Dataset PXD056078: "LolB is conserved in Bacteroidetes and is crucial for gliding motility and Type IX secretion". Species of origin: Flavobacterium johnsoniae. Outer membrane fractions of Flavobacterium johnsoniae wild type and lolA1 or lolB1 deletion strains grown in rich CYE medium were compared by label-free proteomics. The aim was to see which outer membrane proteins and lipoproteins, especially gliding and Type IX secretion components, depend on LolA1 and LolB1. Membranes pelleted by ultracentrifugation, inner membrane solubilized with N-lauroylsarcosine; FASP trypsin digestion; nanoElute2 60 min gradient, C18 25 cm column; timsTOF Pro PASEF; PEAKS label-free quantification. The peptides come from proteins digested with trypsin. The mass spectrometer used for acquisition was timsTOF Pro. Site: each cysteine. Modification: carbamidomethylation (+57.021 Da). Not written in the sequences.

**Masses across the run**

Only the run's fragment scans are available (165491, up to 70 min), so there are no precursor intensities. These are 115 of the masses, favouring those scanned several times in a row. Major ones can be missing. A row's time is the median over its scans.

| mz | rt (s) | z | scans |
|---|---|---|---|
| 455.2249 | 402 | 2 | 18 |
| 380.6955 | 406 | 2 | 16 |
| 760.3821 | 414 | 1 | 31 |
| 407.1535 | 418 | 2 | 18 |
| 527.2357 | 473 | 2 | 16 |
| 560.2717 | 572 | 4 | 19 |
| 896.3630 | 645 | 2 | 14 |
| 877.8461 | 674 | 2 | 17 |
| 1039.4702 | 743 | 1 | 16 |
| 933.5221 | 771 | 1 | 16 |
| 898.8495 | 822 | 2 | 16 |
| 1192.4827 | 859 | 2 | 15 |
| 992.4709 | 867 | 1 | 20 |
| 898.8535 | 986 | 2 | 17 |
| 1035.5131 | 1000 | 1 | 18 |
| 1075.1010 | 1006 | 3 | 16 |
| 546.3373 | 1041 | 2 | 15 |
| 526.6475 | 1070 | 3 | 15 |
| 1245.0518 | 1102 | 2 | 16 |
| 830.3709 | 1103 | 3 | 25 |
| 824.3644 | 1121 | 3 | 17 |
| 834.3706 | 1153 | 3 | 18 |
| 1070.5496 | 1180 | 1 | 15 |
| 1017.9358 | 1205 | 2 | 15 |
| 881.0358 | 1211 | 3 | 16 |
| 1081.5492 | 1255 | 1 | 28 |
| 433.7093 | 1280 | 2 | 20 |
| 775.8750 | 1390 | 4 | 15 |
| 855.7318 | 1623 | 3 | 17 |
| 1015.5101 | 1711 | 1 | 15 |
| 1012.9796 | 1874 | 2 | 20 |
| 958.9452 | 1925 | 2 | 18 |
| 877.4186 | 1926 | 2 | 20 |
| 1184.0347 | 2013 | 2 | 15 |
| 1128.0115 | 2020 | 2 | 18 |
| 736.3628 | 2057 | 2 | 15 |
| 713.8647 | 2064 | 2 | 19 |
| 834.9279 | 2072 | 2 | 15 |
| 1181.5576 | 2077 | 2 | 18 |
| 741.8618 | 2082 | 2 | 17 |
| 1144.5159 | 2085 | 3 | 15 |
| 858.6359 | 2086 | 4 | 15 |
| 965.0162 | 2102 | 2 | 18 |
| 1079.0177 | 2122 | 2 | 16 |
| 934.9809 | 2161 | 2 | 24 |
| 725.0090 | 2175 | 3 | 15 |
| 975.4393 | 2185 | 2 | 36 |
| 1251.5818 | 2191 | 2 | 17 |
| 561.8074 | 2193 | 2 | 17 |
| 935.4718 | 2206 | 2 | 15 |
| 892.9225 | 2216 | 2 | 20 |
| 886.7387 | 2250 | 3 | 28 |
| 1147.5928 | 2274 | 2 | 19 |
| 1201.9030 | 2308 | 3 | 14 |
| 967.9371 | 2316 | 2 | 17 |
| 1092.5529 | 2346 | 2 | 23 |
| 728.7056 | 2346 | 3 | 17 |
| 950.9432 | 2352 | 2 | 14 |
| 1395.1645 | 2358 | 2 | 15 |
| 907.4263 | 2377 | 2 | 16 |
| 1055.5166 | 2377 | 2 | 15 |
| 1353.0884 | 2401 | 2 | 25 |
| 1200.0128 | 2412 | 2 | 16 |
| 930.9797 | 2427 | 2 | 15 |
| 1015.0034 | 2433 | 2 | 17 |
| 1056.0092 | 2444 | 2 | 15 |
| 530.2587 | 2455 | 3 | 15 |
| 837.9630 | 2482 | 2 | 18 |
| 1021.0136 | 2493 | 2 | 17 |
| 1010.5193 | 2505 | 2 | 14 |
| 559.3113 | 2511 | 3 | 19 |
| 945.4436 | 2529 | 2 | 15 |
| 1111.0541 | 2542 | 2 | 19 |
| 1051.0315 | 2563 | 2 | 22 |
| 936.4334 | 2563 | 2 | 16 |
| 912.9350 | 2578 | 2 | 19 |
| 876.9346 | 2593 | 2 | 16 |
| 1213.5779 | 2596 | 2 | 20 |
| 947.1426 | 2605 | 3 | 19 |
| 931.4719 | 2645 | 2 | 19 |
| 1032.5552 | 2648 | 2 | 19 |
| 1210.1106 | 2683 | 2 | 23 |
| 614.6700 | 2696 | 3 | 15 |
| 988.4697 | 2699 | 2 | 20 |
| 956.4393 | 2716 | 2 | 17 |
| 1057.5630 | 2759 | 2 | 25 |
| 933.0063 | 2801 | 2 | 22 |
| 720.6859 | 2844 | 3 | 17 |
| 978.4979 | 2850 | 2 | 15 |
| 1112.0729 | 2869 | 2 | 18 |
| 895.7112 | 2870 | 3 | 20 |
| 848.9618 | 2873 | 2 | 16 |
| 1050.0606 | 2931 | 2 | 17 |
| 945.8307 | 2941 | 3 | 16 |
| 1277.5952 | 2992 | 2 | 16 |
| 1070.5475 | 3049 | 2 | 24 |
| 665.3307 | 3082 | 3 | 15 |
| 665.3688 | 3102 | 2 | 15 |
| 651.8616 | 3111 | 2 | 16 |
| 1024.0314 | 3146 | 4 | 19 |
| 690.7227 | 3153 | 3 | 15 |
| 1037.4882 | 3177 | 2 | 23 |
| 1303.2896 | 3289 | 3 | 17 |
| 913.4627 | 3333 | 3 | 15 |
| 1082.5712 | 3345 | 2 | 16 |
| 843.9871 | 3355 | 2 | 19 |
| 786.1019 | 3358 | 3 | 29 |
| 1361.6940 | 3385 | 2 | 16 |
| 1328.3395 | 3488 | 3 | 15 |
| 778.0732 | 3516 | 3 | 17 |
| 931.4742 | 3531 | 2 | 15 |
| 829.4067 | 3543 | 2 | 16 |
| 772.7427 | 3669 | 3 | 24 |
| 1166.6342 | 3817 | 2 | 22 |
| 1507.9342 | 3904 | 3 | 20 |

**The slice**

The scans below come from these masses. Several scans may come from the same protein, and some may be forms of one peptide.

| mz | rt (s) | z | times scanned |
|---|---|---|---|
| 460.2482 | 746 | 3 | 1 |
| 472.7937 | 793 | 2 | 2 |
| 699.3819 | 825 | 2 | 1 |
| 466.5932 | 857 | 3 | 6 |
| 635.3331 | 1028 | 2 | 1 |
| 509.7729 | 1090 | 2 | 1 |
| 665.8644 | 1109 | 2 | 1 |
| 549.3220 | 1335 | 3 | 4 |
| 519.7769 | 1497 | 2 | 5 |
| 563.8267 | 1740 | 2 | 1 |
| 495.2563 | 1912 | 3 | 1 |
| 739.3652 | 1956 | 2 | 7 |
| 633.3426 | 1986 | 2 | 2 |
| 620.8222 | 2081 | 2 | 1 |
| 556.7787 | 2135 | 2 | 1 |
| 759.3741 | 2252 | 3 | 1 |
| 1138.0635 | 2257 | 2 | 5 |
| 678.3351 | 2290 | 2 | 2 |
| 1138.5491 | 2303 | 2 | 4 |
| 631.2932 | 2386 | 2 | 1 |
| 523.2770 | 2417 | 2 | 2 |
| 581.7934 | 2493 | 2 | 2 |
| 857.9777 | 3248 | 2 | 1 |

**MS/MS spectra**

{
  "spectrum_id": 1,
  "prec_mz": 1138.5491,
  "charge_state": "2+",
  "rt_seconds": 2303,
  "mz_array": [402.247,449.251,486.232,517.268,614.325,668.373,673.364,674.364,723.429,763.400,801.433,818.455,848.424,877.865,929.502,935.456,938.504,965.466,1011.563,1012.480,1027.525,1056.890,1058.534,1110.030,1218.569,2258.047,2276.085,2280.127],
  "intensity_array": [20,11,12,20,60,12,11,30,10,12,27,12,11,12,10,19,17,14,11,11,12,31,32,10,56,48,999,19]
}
ID: FGGAQLVQQEPDASSFPN(+0.98)GGIR (0.90)
Source protein: Glutamine synthetase, catalytic region (Fjoh_2345, A5FHE2)
Assignments: y4 402.247 | y5 517.268 | y6 614.325 | y8 848.424 | y9 935.456 | y12 1218.569 | b7 673.364 | b8 801.433 | b9 929.502 | b10 1058.534 | parent 2276.085

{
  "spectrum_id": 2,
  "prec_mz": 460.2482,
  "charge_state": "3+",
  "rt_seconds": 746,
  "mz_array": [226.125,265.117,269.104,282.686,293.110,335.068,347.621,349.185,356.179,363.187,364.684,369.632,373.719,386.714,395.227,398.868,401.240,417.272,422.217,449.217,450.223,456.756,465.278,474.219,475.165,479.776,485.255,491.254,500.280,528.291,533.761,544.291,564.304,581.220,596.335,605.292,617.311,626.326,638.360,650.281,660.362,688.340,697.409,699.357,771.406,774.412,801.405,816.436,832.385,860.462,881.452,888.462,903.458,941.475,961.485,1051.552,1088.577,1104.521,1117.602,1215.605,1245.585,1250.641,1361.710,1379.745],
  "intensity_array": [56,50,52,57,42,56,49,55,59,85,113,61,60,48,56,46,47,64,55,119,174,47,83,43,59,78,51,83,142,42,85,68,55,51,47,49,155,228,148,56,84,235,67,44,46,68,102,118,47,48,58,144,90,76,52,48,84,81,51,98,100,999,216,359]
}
ID: KYERPAALSTDK (0.99)
Source protein: RND efflux system, outer membrane lipoprotein, NodT family (Fjoh_4130, A5FCD2)
Assignments: y3 363.187 | y4 450.223 | y9++ 479.776 | y10++ 544.291 | y11 1250.641 | b7 816.436 | b10 1117.602 | y6-NH3 617.311 | b8-NH3++ 456.756 | b11-NH3 1215.605 | YER internal 449.217

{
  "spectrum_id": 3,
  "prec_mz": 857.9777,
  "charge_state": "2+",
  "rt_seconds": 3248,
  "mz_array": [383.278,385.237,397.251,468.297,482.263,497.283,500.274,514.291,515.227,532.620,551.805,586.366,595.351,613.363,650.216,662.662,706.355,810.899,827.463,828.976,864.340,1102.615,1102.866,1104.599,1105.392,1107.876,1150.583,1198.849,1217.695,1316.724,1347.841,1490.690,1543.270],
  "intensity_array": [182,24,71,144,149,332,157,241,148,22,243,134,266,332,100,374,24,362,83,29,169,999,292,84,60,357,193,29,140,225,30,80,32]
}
ID: VAVETIPPWFVTSIR (0.60)
Source protein: Permease of the drug/metabolite transporter (DMT) superfamily (SAMN05444388_101180, A0A1M5FZ11), if the peptide is right
Assignments: y9 1102.615 | y9++ 551.805 | y11 1316.724 | b5 500.274 | b6 613.363 | b5-H2O 482.263 | b6-H2O 595.351

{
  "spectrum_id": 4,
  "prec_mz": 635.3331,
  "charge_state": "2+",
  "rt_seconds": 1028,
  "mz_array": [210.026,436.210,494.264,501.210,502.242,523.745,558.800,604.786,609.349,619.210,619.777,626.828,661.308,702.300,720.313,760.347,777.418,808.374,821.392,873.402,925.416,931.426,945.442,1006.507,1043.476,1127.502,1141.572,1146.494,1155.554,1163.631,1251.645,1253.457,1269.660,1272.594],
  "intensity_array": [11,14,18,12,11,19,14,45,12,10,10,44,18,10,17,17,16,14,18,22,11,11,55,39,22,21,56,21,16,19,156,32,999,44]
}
ID: KPVHFEEIDR (0.90)
Source protein: Glutamine synthetase, catalytic region (Fjoh_2345, A5FHE2)
Assignments: y5 661.308 | y6 808.374 | y7 945.442 | y9 1141.572 | b5 609.349 | parent-NH3++ 626.828 | parent 1269.660

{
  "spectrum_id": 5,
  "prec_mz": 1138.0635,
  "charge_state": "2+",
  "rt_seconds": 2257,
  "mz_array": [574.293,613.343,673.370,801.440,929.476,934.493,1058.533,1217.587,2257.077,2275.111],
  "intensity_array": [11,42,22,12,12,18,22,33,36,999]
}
Relative to scan 1, the neutral mass is about 0.97 Da lighter. The peaks in common include that scan's b7, b8 and b10. Moved by the same mass: scan 1's y6 to 613.343, y12 to 1217.587.
ID: FGGAQLVQQEPDASSFPNGGIR (0.90)
Source protein: Glutamine synthetase, catalytic region (Fjoh_2345, A5FHE2)
Assignments: y6 613.343 | y12 1217.587 | b6 574.293 | b7 673.370 | b8 801.440 | b9 929.476 | b10 1058.533 | parent 2275.111

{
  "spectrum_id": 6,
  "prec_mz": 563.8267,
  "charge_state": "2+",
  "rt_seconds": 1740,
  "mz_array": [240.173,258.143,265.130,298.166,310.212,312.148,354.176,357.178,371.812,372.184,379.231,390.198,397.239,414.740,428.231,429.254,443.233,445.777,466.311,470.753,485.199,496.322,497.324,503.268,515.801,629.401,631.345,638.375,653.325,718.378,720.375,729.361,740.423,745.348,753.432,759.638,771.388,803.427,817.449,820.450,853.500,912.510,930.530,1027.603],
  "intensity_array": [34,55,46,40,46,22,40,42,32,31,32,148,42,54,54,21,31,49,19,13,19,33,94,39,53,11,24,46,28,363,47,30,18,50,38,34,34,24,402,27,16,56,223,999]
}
ID: VPLVSGAINEK (0.99)
Source protein: Cell division protein FtsQ (SAMN05444388_10188, A0A1M5FU32)
Assignments: y3 390.198 | y6 631.345 | y7 718.378 | y8 817.449 | y9 930.530 | y10 1027.603 | b3 310.212 | b5 496.322 | y2-H2O 258.143 | y3-H2O 372.184 | y9-H2O 912.510 | INE internal 357.178

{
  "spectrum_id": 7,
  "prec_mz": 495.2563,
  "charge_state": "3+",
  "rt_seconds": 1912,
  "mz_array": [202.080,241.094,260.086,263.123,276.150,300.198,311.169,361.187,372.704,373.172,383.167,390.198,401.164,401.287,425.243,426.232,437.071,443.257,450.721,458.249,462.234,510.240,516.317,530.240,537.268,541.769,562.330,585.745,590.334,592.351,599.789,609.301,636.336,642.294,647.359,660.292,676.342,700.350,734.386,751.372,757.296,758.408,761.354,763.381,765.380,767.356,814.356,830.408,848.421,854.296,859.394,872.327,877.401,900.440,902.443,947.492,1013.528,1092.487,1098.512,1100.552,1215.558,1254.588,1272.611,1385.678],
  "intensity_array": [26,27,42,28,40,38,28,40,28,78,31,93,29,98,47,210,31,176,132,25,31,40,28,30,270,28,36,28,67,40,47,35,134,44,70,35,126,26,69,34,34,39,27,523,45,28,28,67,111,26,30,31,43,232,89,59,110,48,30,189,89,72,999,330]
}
ID: KSNLFGSNVFNEK (0.99)
Source protein: Glutamine synthetase, catalytic region (Fjoh_2345, A5FHE2)
Assignments: y2 276.150 | y3 390.198 | y4 537.268 | y5 636.336 | b4 443.257 | b5 590.334 | b6 647.359 | b7 734.386 | b8 848.421 | b9 947.492 | y3-NH3 373.172 | y8-NH3 877.401 | b4-H2O 425.243 | b4-NH3 426.232 | b8-H2O 830.408 | NVF internal 361.187 | SNLF internal 462.234
Looks chimeric with: VIGDSLHSCDLLR [z=3] - y3 401.287 | y4 516.317 | y5 676.342 | y6 763.381 | y7 900.440 | y9 1100.552 | y12 1385.678

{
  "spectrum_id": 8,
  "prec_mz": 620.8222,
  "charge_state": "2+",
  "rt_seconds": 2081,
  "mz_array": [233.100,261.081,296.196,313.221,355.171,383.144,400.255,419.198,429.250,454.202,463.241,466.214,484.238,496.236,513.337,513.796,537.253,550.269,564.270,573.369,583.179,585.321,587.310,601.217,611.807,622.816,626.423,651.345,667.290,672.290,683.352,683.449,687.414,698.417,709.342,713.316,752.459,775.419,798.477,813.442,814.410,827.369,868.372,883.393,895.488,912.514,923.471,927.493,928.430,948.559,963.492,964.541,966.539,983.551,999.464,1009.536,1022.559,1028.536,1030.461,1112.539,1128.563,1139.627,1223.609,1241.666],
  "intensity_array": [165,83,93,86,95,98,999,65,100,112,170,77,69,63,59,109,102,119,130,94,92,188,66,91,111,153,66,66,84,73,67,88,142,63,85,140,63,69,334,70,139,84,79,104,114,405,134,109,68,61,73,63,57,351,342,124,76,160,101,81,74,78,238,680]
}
ID: KLADYIAMGMK (0.90)
Source protein: Glutamine synthetase, catalytic region (Fjoh_2345, A5FHE2)
Assignments: y4 466.214 | y5 537.253 | y8 928.430 | y9 999.464 | y10 1112.539 | b3 313.221 | b9 963.492 | b3-NH3 296.196
Looks chimeric with: VLTNDLGVNPAK [z=2] - y7 698.417 | y8 813.442 | y9 927.493 | y10 1028.536

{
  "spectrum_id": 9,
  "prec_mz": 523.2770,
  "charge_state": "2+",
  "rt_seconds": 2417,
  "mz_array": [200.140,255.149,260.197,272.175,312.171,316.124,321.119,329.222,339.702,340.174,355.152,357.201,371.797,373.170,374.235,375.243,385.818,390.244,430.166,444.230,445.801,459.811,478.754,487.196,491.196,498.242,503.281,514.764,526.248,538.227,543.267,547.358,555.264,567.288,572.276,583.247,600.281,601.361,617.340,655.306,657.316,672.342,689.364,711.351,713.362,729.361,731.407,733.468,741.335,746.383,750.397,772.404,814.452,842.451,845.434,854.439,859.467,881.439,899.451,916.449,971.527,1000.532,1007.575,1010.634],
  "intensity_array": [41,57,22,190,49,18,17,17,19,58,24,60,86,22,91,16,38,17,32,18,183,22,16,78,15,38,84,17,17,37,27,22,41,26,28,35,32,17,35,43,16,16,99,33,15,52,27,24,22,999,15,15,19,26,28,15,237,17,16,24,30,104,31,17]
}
ID: WIGWENLK (0.99)
Source protein: Permease of the drug/metabolite transporter (DMT) superfamily (SAMN05444388_101180, A0A1M5FZ11)
Assignments: y2 260.197 | y3 374.235 | y4 503.281 | y5 689.364 | y6 746.383 | y7 859.467 | b4 543.267 | b7 899.451 | y5-NH3 672.342 | y6-NH3 729.361 | y7-NH3 842.451 | b7-H2O 881.439 | a2 272.175 | parent-NH3++ 514.764 | GWEN internal 487.196

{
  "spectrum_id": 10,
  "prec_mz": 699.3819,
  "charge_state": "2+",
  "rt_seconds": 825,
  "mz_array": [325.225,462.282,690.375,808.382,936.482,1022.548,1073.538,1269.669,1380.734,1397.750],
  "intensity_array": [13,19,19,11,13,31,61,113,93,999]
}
Compared with scan 4, this peptide measures about 128.10 Da heavier. Moved by the same mass: scan 4's y6 to 936.482 (y7 here), y7 to 1073.538 (y8 here), y9 to 1269.669 (y10 here).
ID: KPVHFEEIDRK (0.90)
Source protein: Glutamine synthetase, catalytic region (Fjoh_2345, A5FHE2)
Assignments: y7 936.482 | y8 1073.538 | y10 1269.669 | b3 325.225 | b4 462.282 | parent-H2O++ 690.375 | parent 1397.750

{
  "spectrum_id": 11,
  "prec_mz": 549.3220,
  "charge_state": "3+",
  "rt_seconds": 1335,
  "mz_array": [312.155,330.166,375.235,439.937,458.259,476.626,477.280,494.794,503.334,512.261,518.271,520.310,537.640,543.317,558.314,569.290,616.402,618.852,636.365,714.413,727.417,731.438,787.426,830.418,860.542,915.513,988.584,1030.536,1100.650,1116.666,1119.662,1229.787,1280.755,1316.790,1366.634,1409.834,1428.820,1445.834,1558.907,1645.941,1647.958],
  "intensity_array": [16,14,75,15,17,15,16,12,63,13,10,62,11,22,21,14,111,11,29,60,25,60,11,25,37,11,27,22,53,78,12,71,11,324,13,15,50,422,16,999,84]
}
ID: SLKITQETLESRIK (0.60)
Source protein: RND efflux system, outer membrane lipoprotein, NodT family (Fjoh_4130, A5FCD2), if the peptide is right
Assignments: y4 503.334 | y12 1445.834 | y13 1558.907 | y13+++ 520.310 | y12-NH3 1428.820 | y12-H2O++ 714.413 | parent-H2O+++ 543.317 | parent 1645.941 | LES-H2O internal 312.155 | LES internal 330.166

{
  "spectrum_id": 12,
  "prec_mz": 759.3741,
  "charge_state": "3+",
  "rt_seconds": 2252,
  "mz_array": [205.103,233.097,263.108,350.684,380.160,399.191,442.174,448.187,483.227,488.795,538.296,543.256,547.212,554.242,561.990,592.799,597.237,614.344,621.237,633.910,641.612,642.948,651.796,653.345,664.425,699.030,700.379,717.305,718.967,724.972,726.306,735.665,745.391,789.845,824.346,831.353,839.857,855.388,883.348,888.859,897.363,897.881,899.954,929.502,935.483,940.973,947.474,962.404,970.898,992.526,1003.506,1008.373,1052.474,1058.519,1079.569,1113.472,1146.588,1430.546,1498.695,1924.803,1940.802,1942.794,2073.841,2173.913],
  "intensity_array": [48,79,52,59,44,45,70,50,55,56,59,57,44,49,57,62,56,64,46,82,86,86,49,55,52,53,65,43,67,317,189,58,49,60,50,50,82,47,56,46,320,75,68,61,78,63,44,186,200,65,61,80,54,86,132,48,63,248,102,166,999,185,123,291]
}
ID: FGGAQLVQQEPDASSFPN(+0.98)GGIR (0.20) / FGGAQLVQQEPDASSFPNGGIR selected as M+1 (0.15) / ENM(+15.99)RAGMHLKDAISHGIHSR (0.10)
Source protein: Glutamine synthetase, catalytic region (Fjoh_2345, A5FHE2), if the peptide is right
Assignments (best match): b9 929.502 | b10 1058.519 | b15-NH3 1498.695

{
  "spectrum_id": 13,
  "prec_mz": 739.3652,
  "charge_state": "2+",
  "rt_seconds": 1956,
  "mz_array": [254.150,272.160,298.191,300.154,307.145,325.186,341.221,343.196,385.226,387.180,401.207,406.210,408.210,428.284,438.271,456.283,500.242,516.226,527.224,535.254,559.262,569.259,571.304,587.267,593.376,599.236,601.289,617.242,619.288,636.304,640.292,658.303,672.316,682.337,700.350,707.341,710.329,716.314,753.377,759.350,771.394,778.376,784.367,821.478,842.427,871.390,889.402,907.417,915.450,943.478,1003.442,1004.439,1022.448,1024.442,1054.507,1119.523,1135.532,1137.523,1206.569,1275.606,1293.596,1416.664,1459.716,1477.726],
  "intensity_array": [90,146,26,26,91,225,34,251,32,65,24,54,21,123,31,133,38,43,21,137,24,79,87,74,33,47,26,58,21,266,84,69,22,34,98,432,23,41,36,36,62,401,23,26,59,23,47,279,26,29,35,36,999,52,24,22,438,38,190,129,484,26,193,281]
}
ID: ALSAIDEAATEVCK (0.99)
Source protein: Glutamine synthetase, catalytic region (Fjoh_2345, A5FHE2)
Assignments: y2 307.145 | y3 406.210 | y4 535.254 | y5 636.304 | y6 707.341 | y7 778.376 | y8 907.417 | y9 1022.448 | y10 1135.532 | y11 1206.569 | y12 1293.596 | b3 272.160 | b4 343.196 | b5 456.283 | b6 571.304 | b7 700.350 | b8 771.394 | b9 842.427 | b10 943.478 | y8-H2O 889.402 | y9-H2O 1004.439 | y10-H2O++ 559.262 | y12-H2O 1275.606 | b3-H2O 254.150 | b4-H2O 325.186 | b5-H2O 438.271 | b7-H2O 682.337 | b8-H2O 753.377 | b11-H2O 1054.507 | a5 428.284 | parent 1477.726 | AID internal 300.154 | ATEV internal 401.207

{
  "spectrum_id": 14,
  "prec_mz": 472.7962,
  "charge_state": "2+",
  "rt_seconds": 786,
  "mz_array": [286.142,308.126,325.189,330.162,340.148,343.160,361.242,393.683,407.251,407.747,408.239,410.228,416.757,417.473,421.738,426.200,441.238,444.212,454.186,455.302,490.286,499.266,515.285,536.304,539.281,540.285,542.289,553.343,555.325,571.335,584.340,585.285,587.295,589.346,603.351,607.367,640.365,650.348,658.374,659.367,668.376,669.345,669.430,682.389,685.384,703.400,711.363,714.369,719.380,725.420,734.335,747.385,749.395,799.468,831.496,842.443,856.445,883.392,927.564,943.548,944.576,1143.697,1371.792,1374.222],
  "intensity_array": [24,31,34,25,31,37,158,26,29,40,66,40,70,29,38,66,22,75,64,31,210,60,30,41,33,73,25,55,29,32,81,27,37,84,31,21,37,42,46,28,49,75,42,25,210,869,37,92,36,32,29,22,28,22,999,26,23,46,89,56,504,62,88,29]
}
ID: IKNVETIK (0.99)
Source protein: RND efflux system, outer membrane lipoprotein, NodT family (Fjoh_4130, A5FCD2)
Assignments: y3 361.242 | y4 490.286 | y5 589.346 | y6 703.400 | y7 831.496 | b4 455.302 | b5 584.340 | b6 685.384 | y5-H2O 571.335 | y7-H2O++ 407.251 | parent 944.576 | NVE internal 343.160

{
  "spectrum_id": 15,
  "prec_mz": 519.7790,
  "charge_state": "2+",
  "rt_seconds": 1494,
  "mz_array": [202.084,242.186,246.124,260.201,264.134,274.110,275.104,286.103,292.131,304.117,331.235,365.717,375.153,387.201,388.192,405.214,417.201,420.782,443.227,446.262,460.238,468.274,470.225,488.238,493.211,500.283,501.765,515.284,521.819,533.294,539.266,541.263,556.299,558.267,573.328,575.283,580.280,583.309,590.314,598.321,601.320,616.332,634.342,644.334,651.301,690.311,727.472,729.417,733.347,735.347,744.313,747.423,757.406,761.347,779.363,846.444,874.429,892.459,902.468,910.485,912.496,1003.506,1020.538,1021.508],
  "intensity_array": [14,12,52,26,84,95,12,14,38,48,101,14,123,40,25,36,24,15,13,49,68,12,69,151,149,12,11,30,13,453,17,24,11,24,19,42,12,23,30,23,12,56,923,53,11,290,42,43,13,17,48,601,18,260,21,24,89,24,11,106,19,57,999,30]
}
ID: QYLTSDALK (0.99)
Source protein: Glutamine synthetase, catalytic region (Fjoh_2345, A5FHE2)
Assignments: y2 260.201 | y3 331.235 | y4 446.262 | y5 533.294 | y6 634.342 | y7 747.423 | y8 910.485 | b2 292.131 | b3 405.214 | b7 779.363 | y2-H2O 242.186 | y5-H2O 515.284 | y6-H2O 616.332 | y7-H2O 729.417 | b2-NH3 275.104 | b3-H2O 387.201 | b3-NH3 388.192 | b5-H2O 575.283 | b6-H2O 690.311 | b7-H2O 761.347 | b8-H2O 874.429 | a2 264.134 | TSD-H2O internal 286.103 | TSD internal 304.117 | TSDA internal 375.153 | LTSD internal 417.201

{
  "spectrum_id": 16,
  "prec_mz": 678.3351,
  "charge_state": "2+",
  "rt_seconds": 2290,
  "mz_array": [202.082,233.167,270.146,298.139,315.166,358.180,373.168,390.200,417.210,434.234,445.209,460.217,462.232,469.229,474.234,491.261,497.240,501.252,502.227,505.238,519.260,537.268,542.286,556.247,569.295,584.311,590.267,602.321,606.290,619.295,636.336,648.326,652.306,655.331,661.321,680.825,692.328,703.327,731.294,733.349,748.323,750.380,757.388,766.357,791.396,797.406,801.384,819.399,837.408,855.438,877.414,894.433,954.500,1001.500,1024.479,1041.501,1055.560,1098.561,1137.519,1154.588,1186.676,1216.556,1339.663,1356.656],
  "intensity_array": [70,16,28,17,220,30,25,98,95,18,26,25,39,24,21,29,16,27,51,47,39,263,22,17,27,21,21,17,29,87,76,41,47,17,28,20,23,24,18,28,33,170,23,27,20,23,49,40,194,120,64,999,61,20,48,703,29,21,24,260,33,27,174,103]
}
Relative to scan 7, this peptide measures about 128.09 Da lighter. Recurring here: scan 7's y3, y4 and y5. Moved by the same mass: scan 7's b4 to 315.166 (b3 here), b5 to 462.232 (b4 here), b6 to 519.260 (b5 here), b7 to 606.290 (b6 here), b9 to 819.399 (b8 here).
ID: SNLFGSNVFNEK (0.99)
Source protein: Glutamine synthetase, catalytic region (Fjoh_2345, A5FHE2)
Assignments: y3 390.200 | y4 537.268 | y5 636.336 | y6 750.380 | y7 837.408 | y8 894.433 | y9 1041.501 | y10 1154.588 | b2 202.082 | b3 315.166 | b4 462.232 | b5 519.260 | b6 606.290 | b8 819.399 | y3-NH3 373.168 | y6-NH3 733.349 | y8-NH3 877.414 | y9-NH3 1024.479 | b3-NH3 298.139 | b4-NH3 445.209 | b5-H2O 501.252 | b5-NH3 502.227 | b8-H2O 801.384 | a5 491.261

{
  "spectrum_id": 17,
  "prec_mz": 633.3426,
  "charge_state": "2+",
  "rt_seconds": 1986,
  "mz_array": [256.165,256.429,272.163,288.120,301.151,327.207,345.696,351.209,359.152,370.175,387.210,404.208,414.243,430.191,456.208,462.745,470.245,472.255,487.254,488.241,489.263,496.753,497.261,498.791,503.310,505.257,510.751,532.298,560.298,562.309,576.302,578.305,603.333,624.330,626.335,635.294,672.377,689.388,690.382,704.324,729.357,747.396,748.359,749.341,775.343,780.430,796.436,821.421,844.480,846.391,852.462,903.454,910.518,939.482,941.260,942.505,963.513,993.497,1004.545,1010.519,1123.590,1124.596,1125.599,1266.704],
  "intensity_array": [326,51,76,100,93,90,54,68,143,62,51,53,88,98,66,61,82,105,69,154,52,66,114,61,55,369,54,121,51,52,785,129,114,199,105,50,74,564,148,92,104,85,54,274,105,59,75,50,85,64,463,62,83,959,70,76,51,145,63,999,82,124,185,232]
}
ID: AALASYLATDAAK (0.99)
Source protein: RND efflux system, outer membrane lipoprotein, NodT family (Fjoh_4130, A5FCD2)
Assignments: y4 404.208 | y5 505.257 | y6 576.302 | y7 689.388 | y8 852.462 | y9 939.482 | y9++ 470.245 | y10 1010.519 | y11 1123.590 | y11++ 562.309 | b3 256.165 | b4 327.207 | b7 690.382 | y3-NH3 272.163 | y5-H2O 487.254 | y5-NH3 488.241 | y10-NH3 993.497 | y10-H2O++ 496.753 | b7-H2O 672.377 | parent-H2O++ 624.330 | ATD internal 288.120

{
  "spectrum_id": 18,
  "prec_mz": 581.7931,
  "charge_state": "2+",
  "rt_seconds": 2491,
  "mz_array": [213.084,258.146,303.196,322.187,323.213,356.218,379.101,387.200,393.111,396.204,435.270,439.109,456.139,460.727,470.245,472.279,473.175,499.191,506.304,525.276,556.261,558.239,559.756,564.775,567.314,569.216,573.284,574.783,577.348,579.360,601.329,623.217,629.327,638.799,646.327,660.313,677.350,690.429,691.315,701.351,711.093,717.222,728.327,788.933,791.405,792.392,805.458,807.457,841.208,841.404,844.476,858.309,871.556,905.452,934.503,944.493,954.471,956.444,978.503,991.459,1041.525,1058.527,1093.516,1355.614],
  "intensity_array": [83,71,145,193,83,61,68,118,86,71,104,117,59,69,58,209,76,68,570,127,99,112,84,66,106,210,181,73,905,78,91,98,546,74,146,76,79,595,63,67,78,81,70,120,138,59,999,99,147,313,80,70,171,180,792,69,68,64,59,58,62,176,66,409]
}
ID: NNEDLAALFR (0.99)
Source protein: Cell division protein FtsQ (SAMN05444388_10188, A0A1M5FU32)
Assignments: y2 322.187 | y3 435.270 | y4 506.304 | y5 577.348 | y6 690.429 | y7 805.458 | y8 934.503 | b7 728.327 | b8 841.404 | b4-NH3 456.139 | b5-NH3 569.216 | parent-NH3++ 573.284

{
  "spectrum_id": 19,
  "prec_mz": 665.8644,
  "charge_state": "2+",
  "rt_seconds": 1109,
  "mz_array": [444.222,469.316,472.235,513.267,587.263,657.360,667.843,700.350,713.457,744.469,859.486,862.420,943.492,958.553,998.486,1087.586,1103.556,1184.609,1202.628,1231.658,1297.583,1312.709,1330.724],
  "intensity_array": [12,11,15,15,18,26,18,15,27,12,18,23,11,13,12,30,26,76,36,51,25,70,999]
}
ID: KDEVDLNKIEK (0.99)
Source protein: Cell division protein FtsQ (SAMN05444388_10188, A0A1M5FU32)
Assignments: y6 744.469 | y7 859.486 | y8 958.553 | y9 1087.586 | y10 1202.628 | b4 472.235 | b5 587.263 | b6 700.350 | b10 1184.609 | parent-NH3++ 657.360 | parent 1330.724

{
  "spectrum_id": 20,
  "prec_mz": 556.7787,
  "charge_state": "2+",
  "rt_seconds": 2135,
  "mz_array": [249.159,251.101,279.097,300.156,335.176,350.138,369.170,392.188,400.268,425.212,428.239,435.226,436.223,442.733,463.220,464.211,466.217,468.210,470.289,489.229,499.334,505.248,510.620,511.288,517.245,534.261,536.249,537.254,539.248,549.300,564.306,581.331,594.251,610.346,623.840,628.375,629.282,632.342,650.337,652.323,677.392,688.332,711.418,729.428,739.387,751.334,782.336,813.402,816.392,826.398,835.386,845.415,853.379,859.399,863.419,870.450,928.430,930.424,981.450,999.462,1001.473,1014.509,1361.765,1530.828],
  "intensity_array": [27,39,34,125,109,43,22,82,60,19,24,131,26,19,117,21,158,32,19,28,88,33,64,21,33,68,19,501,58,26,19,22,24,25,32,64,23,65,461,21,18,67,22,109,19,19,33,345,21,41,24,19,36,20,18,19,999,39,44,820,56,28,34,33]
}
Relative to scan 8, this peptide measures about 128.09 Da lighter. Recurring here: scan 8's y4, y5, y8 and y9.
ID: LADYIAMGMK (0.99)
Source protein: Glutamine synthetase, catalytic region (Fjoh_2345, A5FHE2)
Assignments: y3 335.176 | y4 466.217 | y5 537.254 | y6 650.337 | y7 813.402 | y8 928.430 | y9 999.462 | b3 300.156 | b4 463.220 | y9-H2O 981.450 | a4 435.226 | DY-CO internal 251.101 | DY internal 279.097 | ADY internal 350.138

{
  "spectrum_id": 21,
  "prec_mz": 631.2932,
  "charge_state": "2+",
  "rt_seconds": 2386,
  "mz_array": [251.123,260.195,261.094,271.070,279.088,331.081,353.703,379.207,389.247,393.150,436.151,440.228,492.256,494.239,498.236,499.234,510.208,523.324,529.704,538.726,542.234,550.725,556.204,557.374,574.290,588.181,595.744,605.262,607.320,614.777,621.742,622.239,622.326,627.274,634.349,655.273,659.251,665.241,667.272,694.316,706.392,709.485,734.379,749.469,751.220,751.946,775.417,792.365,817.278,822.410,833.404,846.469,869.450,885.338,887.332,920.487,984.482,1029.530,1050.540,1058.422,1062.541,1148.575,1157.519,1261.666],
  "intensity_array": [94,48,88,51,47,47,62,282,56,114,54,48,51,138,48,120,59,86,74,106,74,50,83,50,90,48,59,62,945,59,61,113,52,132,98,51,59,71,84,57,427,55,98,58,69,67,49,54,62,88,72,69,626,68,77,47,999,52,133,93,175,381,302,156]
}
ID: NYDYVIDFGR (0.99)
Source protein: Cell division protein FtsQ (SAMN05444388_10188, A0A1M5FU32)
Assignments: y3 379.207 | y4 494.239 | y5 607.320 | y6 706.392 | y6++ 353.703 | y7 869.450 | y8 984.482 | b4 556.204 | b5 655.273 | a5 627.274

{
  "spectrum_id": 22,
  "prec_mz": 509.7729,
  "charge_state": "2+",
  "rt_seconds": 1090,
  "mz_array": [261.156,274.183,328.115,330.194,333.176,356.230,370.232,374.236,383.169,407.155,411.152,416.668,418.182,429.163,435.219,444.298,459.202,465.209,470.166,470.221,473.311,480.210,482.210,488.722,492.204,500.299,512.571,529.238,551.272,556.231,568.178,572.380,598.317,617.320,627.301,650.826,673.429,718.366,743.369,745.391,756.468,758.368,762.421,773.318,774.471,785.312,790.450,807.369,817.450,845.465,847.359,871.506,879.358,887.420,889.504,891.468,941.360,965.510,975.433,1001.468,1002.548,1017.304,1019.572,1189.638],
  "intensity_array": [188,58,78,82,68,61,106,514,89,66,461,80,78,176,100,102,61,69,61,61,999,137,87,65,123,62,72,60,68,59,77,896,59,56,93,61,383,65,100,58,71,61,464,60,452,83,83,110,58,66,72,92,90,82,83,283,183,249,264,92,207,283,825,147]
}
ID: EESLSVVQK (0.98)
Source protein: Short-chain dehydrogenase/reductase (BKM63_15760, A0A1J7C637)
Assignments: y4 473.311 | y6 673.429 | y8 889.504 | y3-H2O 356.230 | b3-H2O 328.115 | b6-H2O 627.301

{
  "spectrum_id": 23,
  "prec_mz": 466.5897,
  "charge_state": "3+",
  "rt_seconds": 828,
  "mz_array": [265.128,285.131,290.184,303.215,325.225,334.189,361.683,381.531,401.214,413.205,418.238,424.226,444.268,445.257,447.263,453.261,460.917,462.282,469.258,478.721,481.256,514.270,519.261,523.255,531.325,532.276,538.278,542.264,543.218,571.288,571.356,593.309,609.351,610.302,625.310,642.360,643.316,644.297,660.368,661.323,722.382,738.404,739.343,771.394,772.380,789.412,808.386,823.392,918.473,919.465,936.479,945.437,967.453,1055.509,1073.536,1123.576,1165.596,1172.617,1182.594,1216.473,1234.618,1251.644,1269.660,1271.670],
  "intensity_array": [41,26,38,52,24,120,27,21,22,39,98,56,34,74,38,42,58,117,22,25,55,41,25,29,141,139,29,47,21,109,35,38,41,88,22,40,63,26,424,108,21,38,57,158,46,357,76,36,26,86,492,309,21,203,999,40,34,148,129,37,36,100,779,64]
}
The same neutral mass as scan 10, at another charge and at about the same time. The peaks in common include that scan's b3, b4, y7, y8 and y10.
ID: KPVHFEEIDRK (0.99)
Source protein: Glutamine synthetase, catalytic region (Fjoh_2345, A5FHE2)
Assignments: y2 303.215 | y3 418.238 | y4 531.325 | y5 660.368 | y6 789.412 | y7 936.479 | y8 1073.536 | y9 1172.617 | y10 1269.660 | b3 325.225 | b4 462.282 | b5 609.351 | b10 1251.644 | y3-NH3 401.214 | y5-H2O 642.360 | y6-H2O 771.394 | y6-NH3 772.380 | y7-H2O 918.473 | b4-H2O 444.268 | b4-NH3 445.257 | b10-NH3 1234.618 | parent-NH3+++ 460.917 | PVH internal 334.189 | PVHF internal 481.256 | HFEE internal 543.218 | PVHFE internal 610.302 | PVHFEE internal 739.343

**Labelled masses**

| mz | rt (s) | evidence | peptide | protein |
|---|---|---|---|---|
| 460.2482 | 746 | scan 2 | KYERPAALSTDK | RND efflux system, outer membrane lipoprotein, NodT family (A5FCD2) |
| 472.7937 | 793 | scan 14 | IKNVETIK | RND efflux system, outer membrane lipoprotein, NodT family (A5FCD2) |
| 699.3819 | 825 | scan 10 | KPVHFEEIDRK | Glutamine synthetase, catalytic region (A5FHE2) |
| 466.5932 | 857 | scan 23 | KPVHFEEIDRK | Glutamine synthetase, catalytic region (A5FHE2) |
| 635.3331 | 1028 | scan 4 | KPVHFEEIDR | Glutamine synthetase, catalytic region (A5FHE2) |
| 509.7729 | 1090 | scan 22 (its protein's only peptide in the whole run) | EESLSVVQK | Short-chain dehydrogenase/reductase (A0A1J7C637) (rests on one peptide) |
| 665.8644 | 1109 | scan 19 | KDEVDLNKIEK | Cell division protein FtsQ (A0A1M5FU32) |
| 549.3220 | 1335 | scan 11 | SLKITQETLESRIK (uncertain) | RND efflux system, outer membrane lipoprotein, NodT family (A5FCD2), if the peptide is right |
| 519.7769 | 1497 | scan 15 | QYLTSDALK | Glutamine synthetase, catalytic region (A5FHE2) |
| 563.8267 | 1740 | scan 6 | VPLVSGAINEK | Cell division protein FtsQ (A0A1M5FU32) |
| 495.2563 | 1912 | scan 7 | KSNLFGSNVFNEK | Glutamine synthetase, catalytic region (A5FHE2) |
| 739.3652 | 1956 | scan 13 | ALSAIDEAATEVCK | Glutamine synthetase, catalytic region (A5FHE2) |
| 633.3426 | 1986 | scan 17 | AALASYLATDAAK | RND efflux system, outer membrane lipoprotein, NodT family (A5FCD2) |
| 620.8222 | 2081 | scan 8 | KLADYIAMGMK | Glutamine synthetase, catalytic region (A5FHE2) |
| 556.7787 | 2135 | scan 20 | LADYIAMGMK | Glutamine synthetase, catalytic region (A5FHE2) |
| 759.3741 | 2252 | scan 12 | FGGAQLVQQEPDASSFPN(+0.98)GGIR (only a guess) | Glutamine synthetase, catalytic region (A5FHE2), if the peptide is right |
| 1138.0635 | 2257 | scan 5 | FGGAQLVQQEPDASSFPNGGIR | Glutamine synthetase, catalytic region (A5FHE2) |
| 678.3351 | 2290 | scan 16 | SNLFGSNVFNEK | Glutamine synthetase, catalytic region (A5FHE2) |
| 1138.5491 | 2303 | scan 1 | FGGAQLVQQEPDASSFPN(+0.98)GGIR | Glutamine synthetase, catalytic region (A5FHE2) |
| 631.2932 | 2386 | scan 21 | NYDYVIDFGR | Cell division protein FtsQ (A0A1M5FU32) |
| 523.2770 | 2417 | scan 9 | WIGWENLK | Permease of the drug/metabolite transporter (DMT) superfamily (A0A1M5FZ11) |
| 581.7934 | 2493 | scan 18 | NNEDLAALFR | Cell division protein FtsQ (A0A1M5FU32) |
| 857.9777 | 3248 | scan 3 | VAVETIPPWFVTSIR (uncertain) | Permease of the drug/metabolite transporter (DMT) superfamily (A0A1M5FZ11), if the peptide is right |

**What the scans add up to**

- Scans 1, 4, 5, 7, 8, 10, 13, 15, 16, 20 and 23: 9 peptides of Glutamine synthetase, catalytic region (Fjoh_2345, A5FHE2). These scans cover residues 16-38, 42-50, 65-75, 118-139 and 186-199 of its 729 residues. Scan 12 may belong here too.
- Scans 2, 14 and 17: 3 peptides of RND efflux system, outer membrane lipoprotein, NodT family (Fjoh_4130, A5FCD2). These scans cover residues 26-37, 156-168 and 204-211 of its 468 residues. Scan 11 may belong here too.
- Scans 6, 18, 19 and 21: 4 peptides of Cell division protein FtsQ (SAMN05444388_10188, A0A1M5FU32). These scans cover residues 70-80, 140-160 and 189-198 of its 240 residues.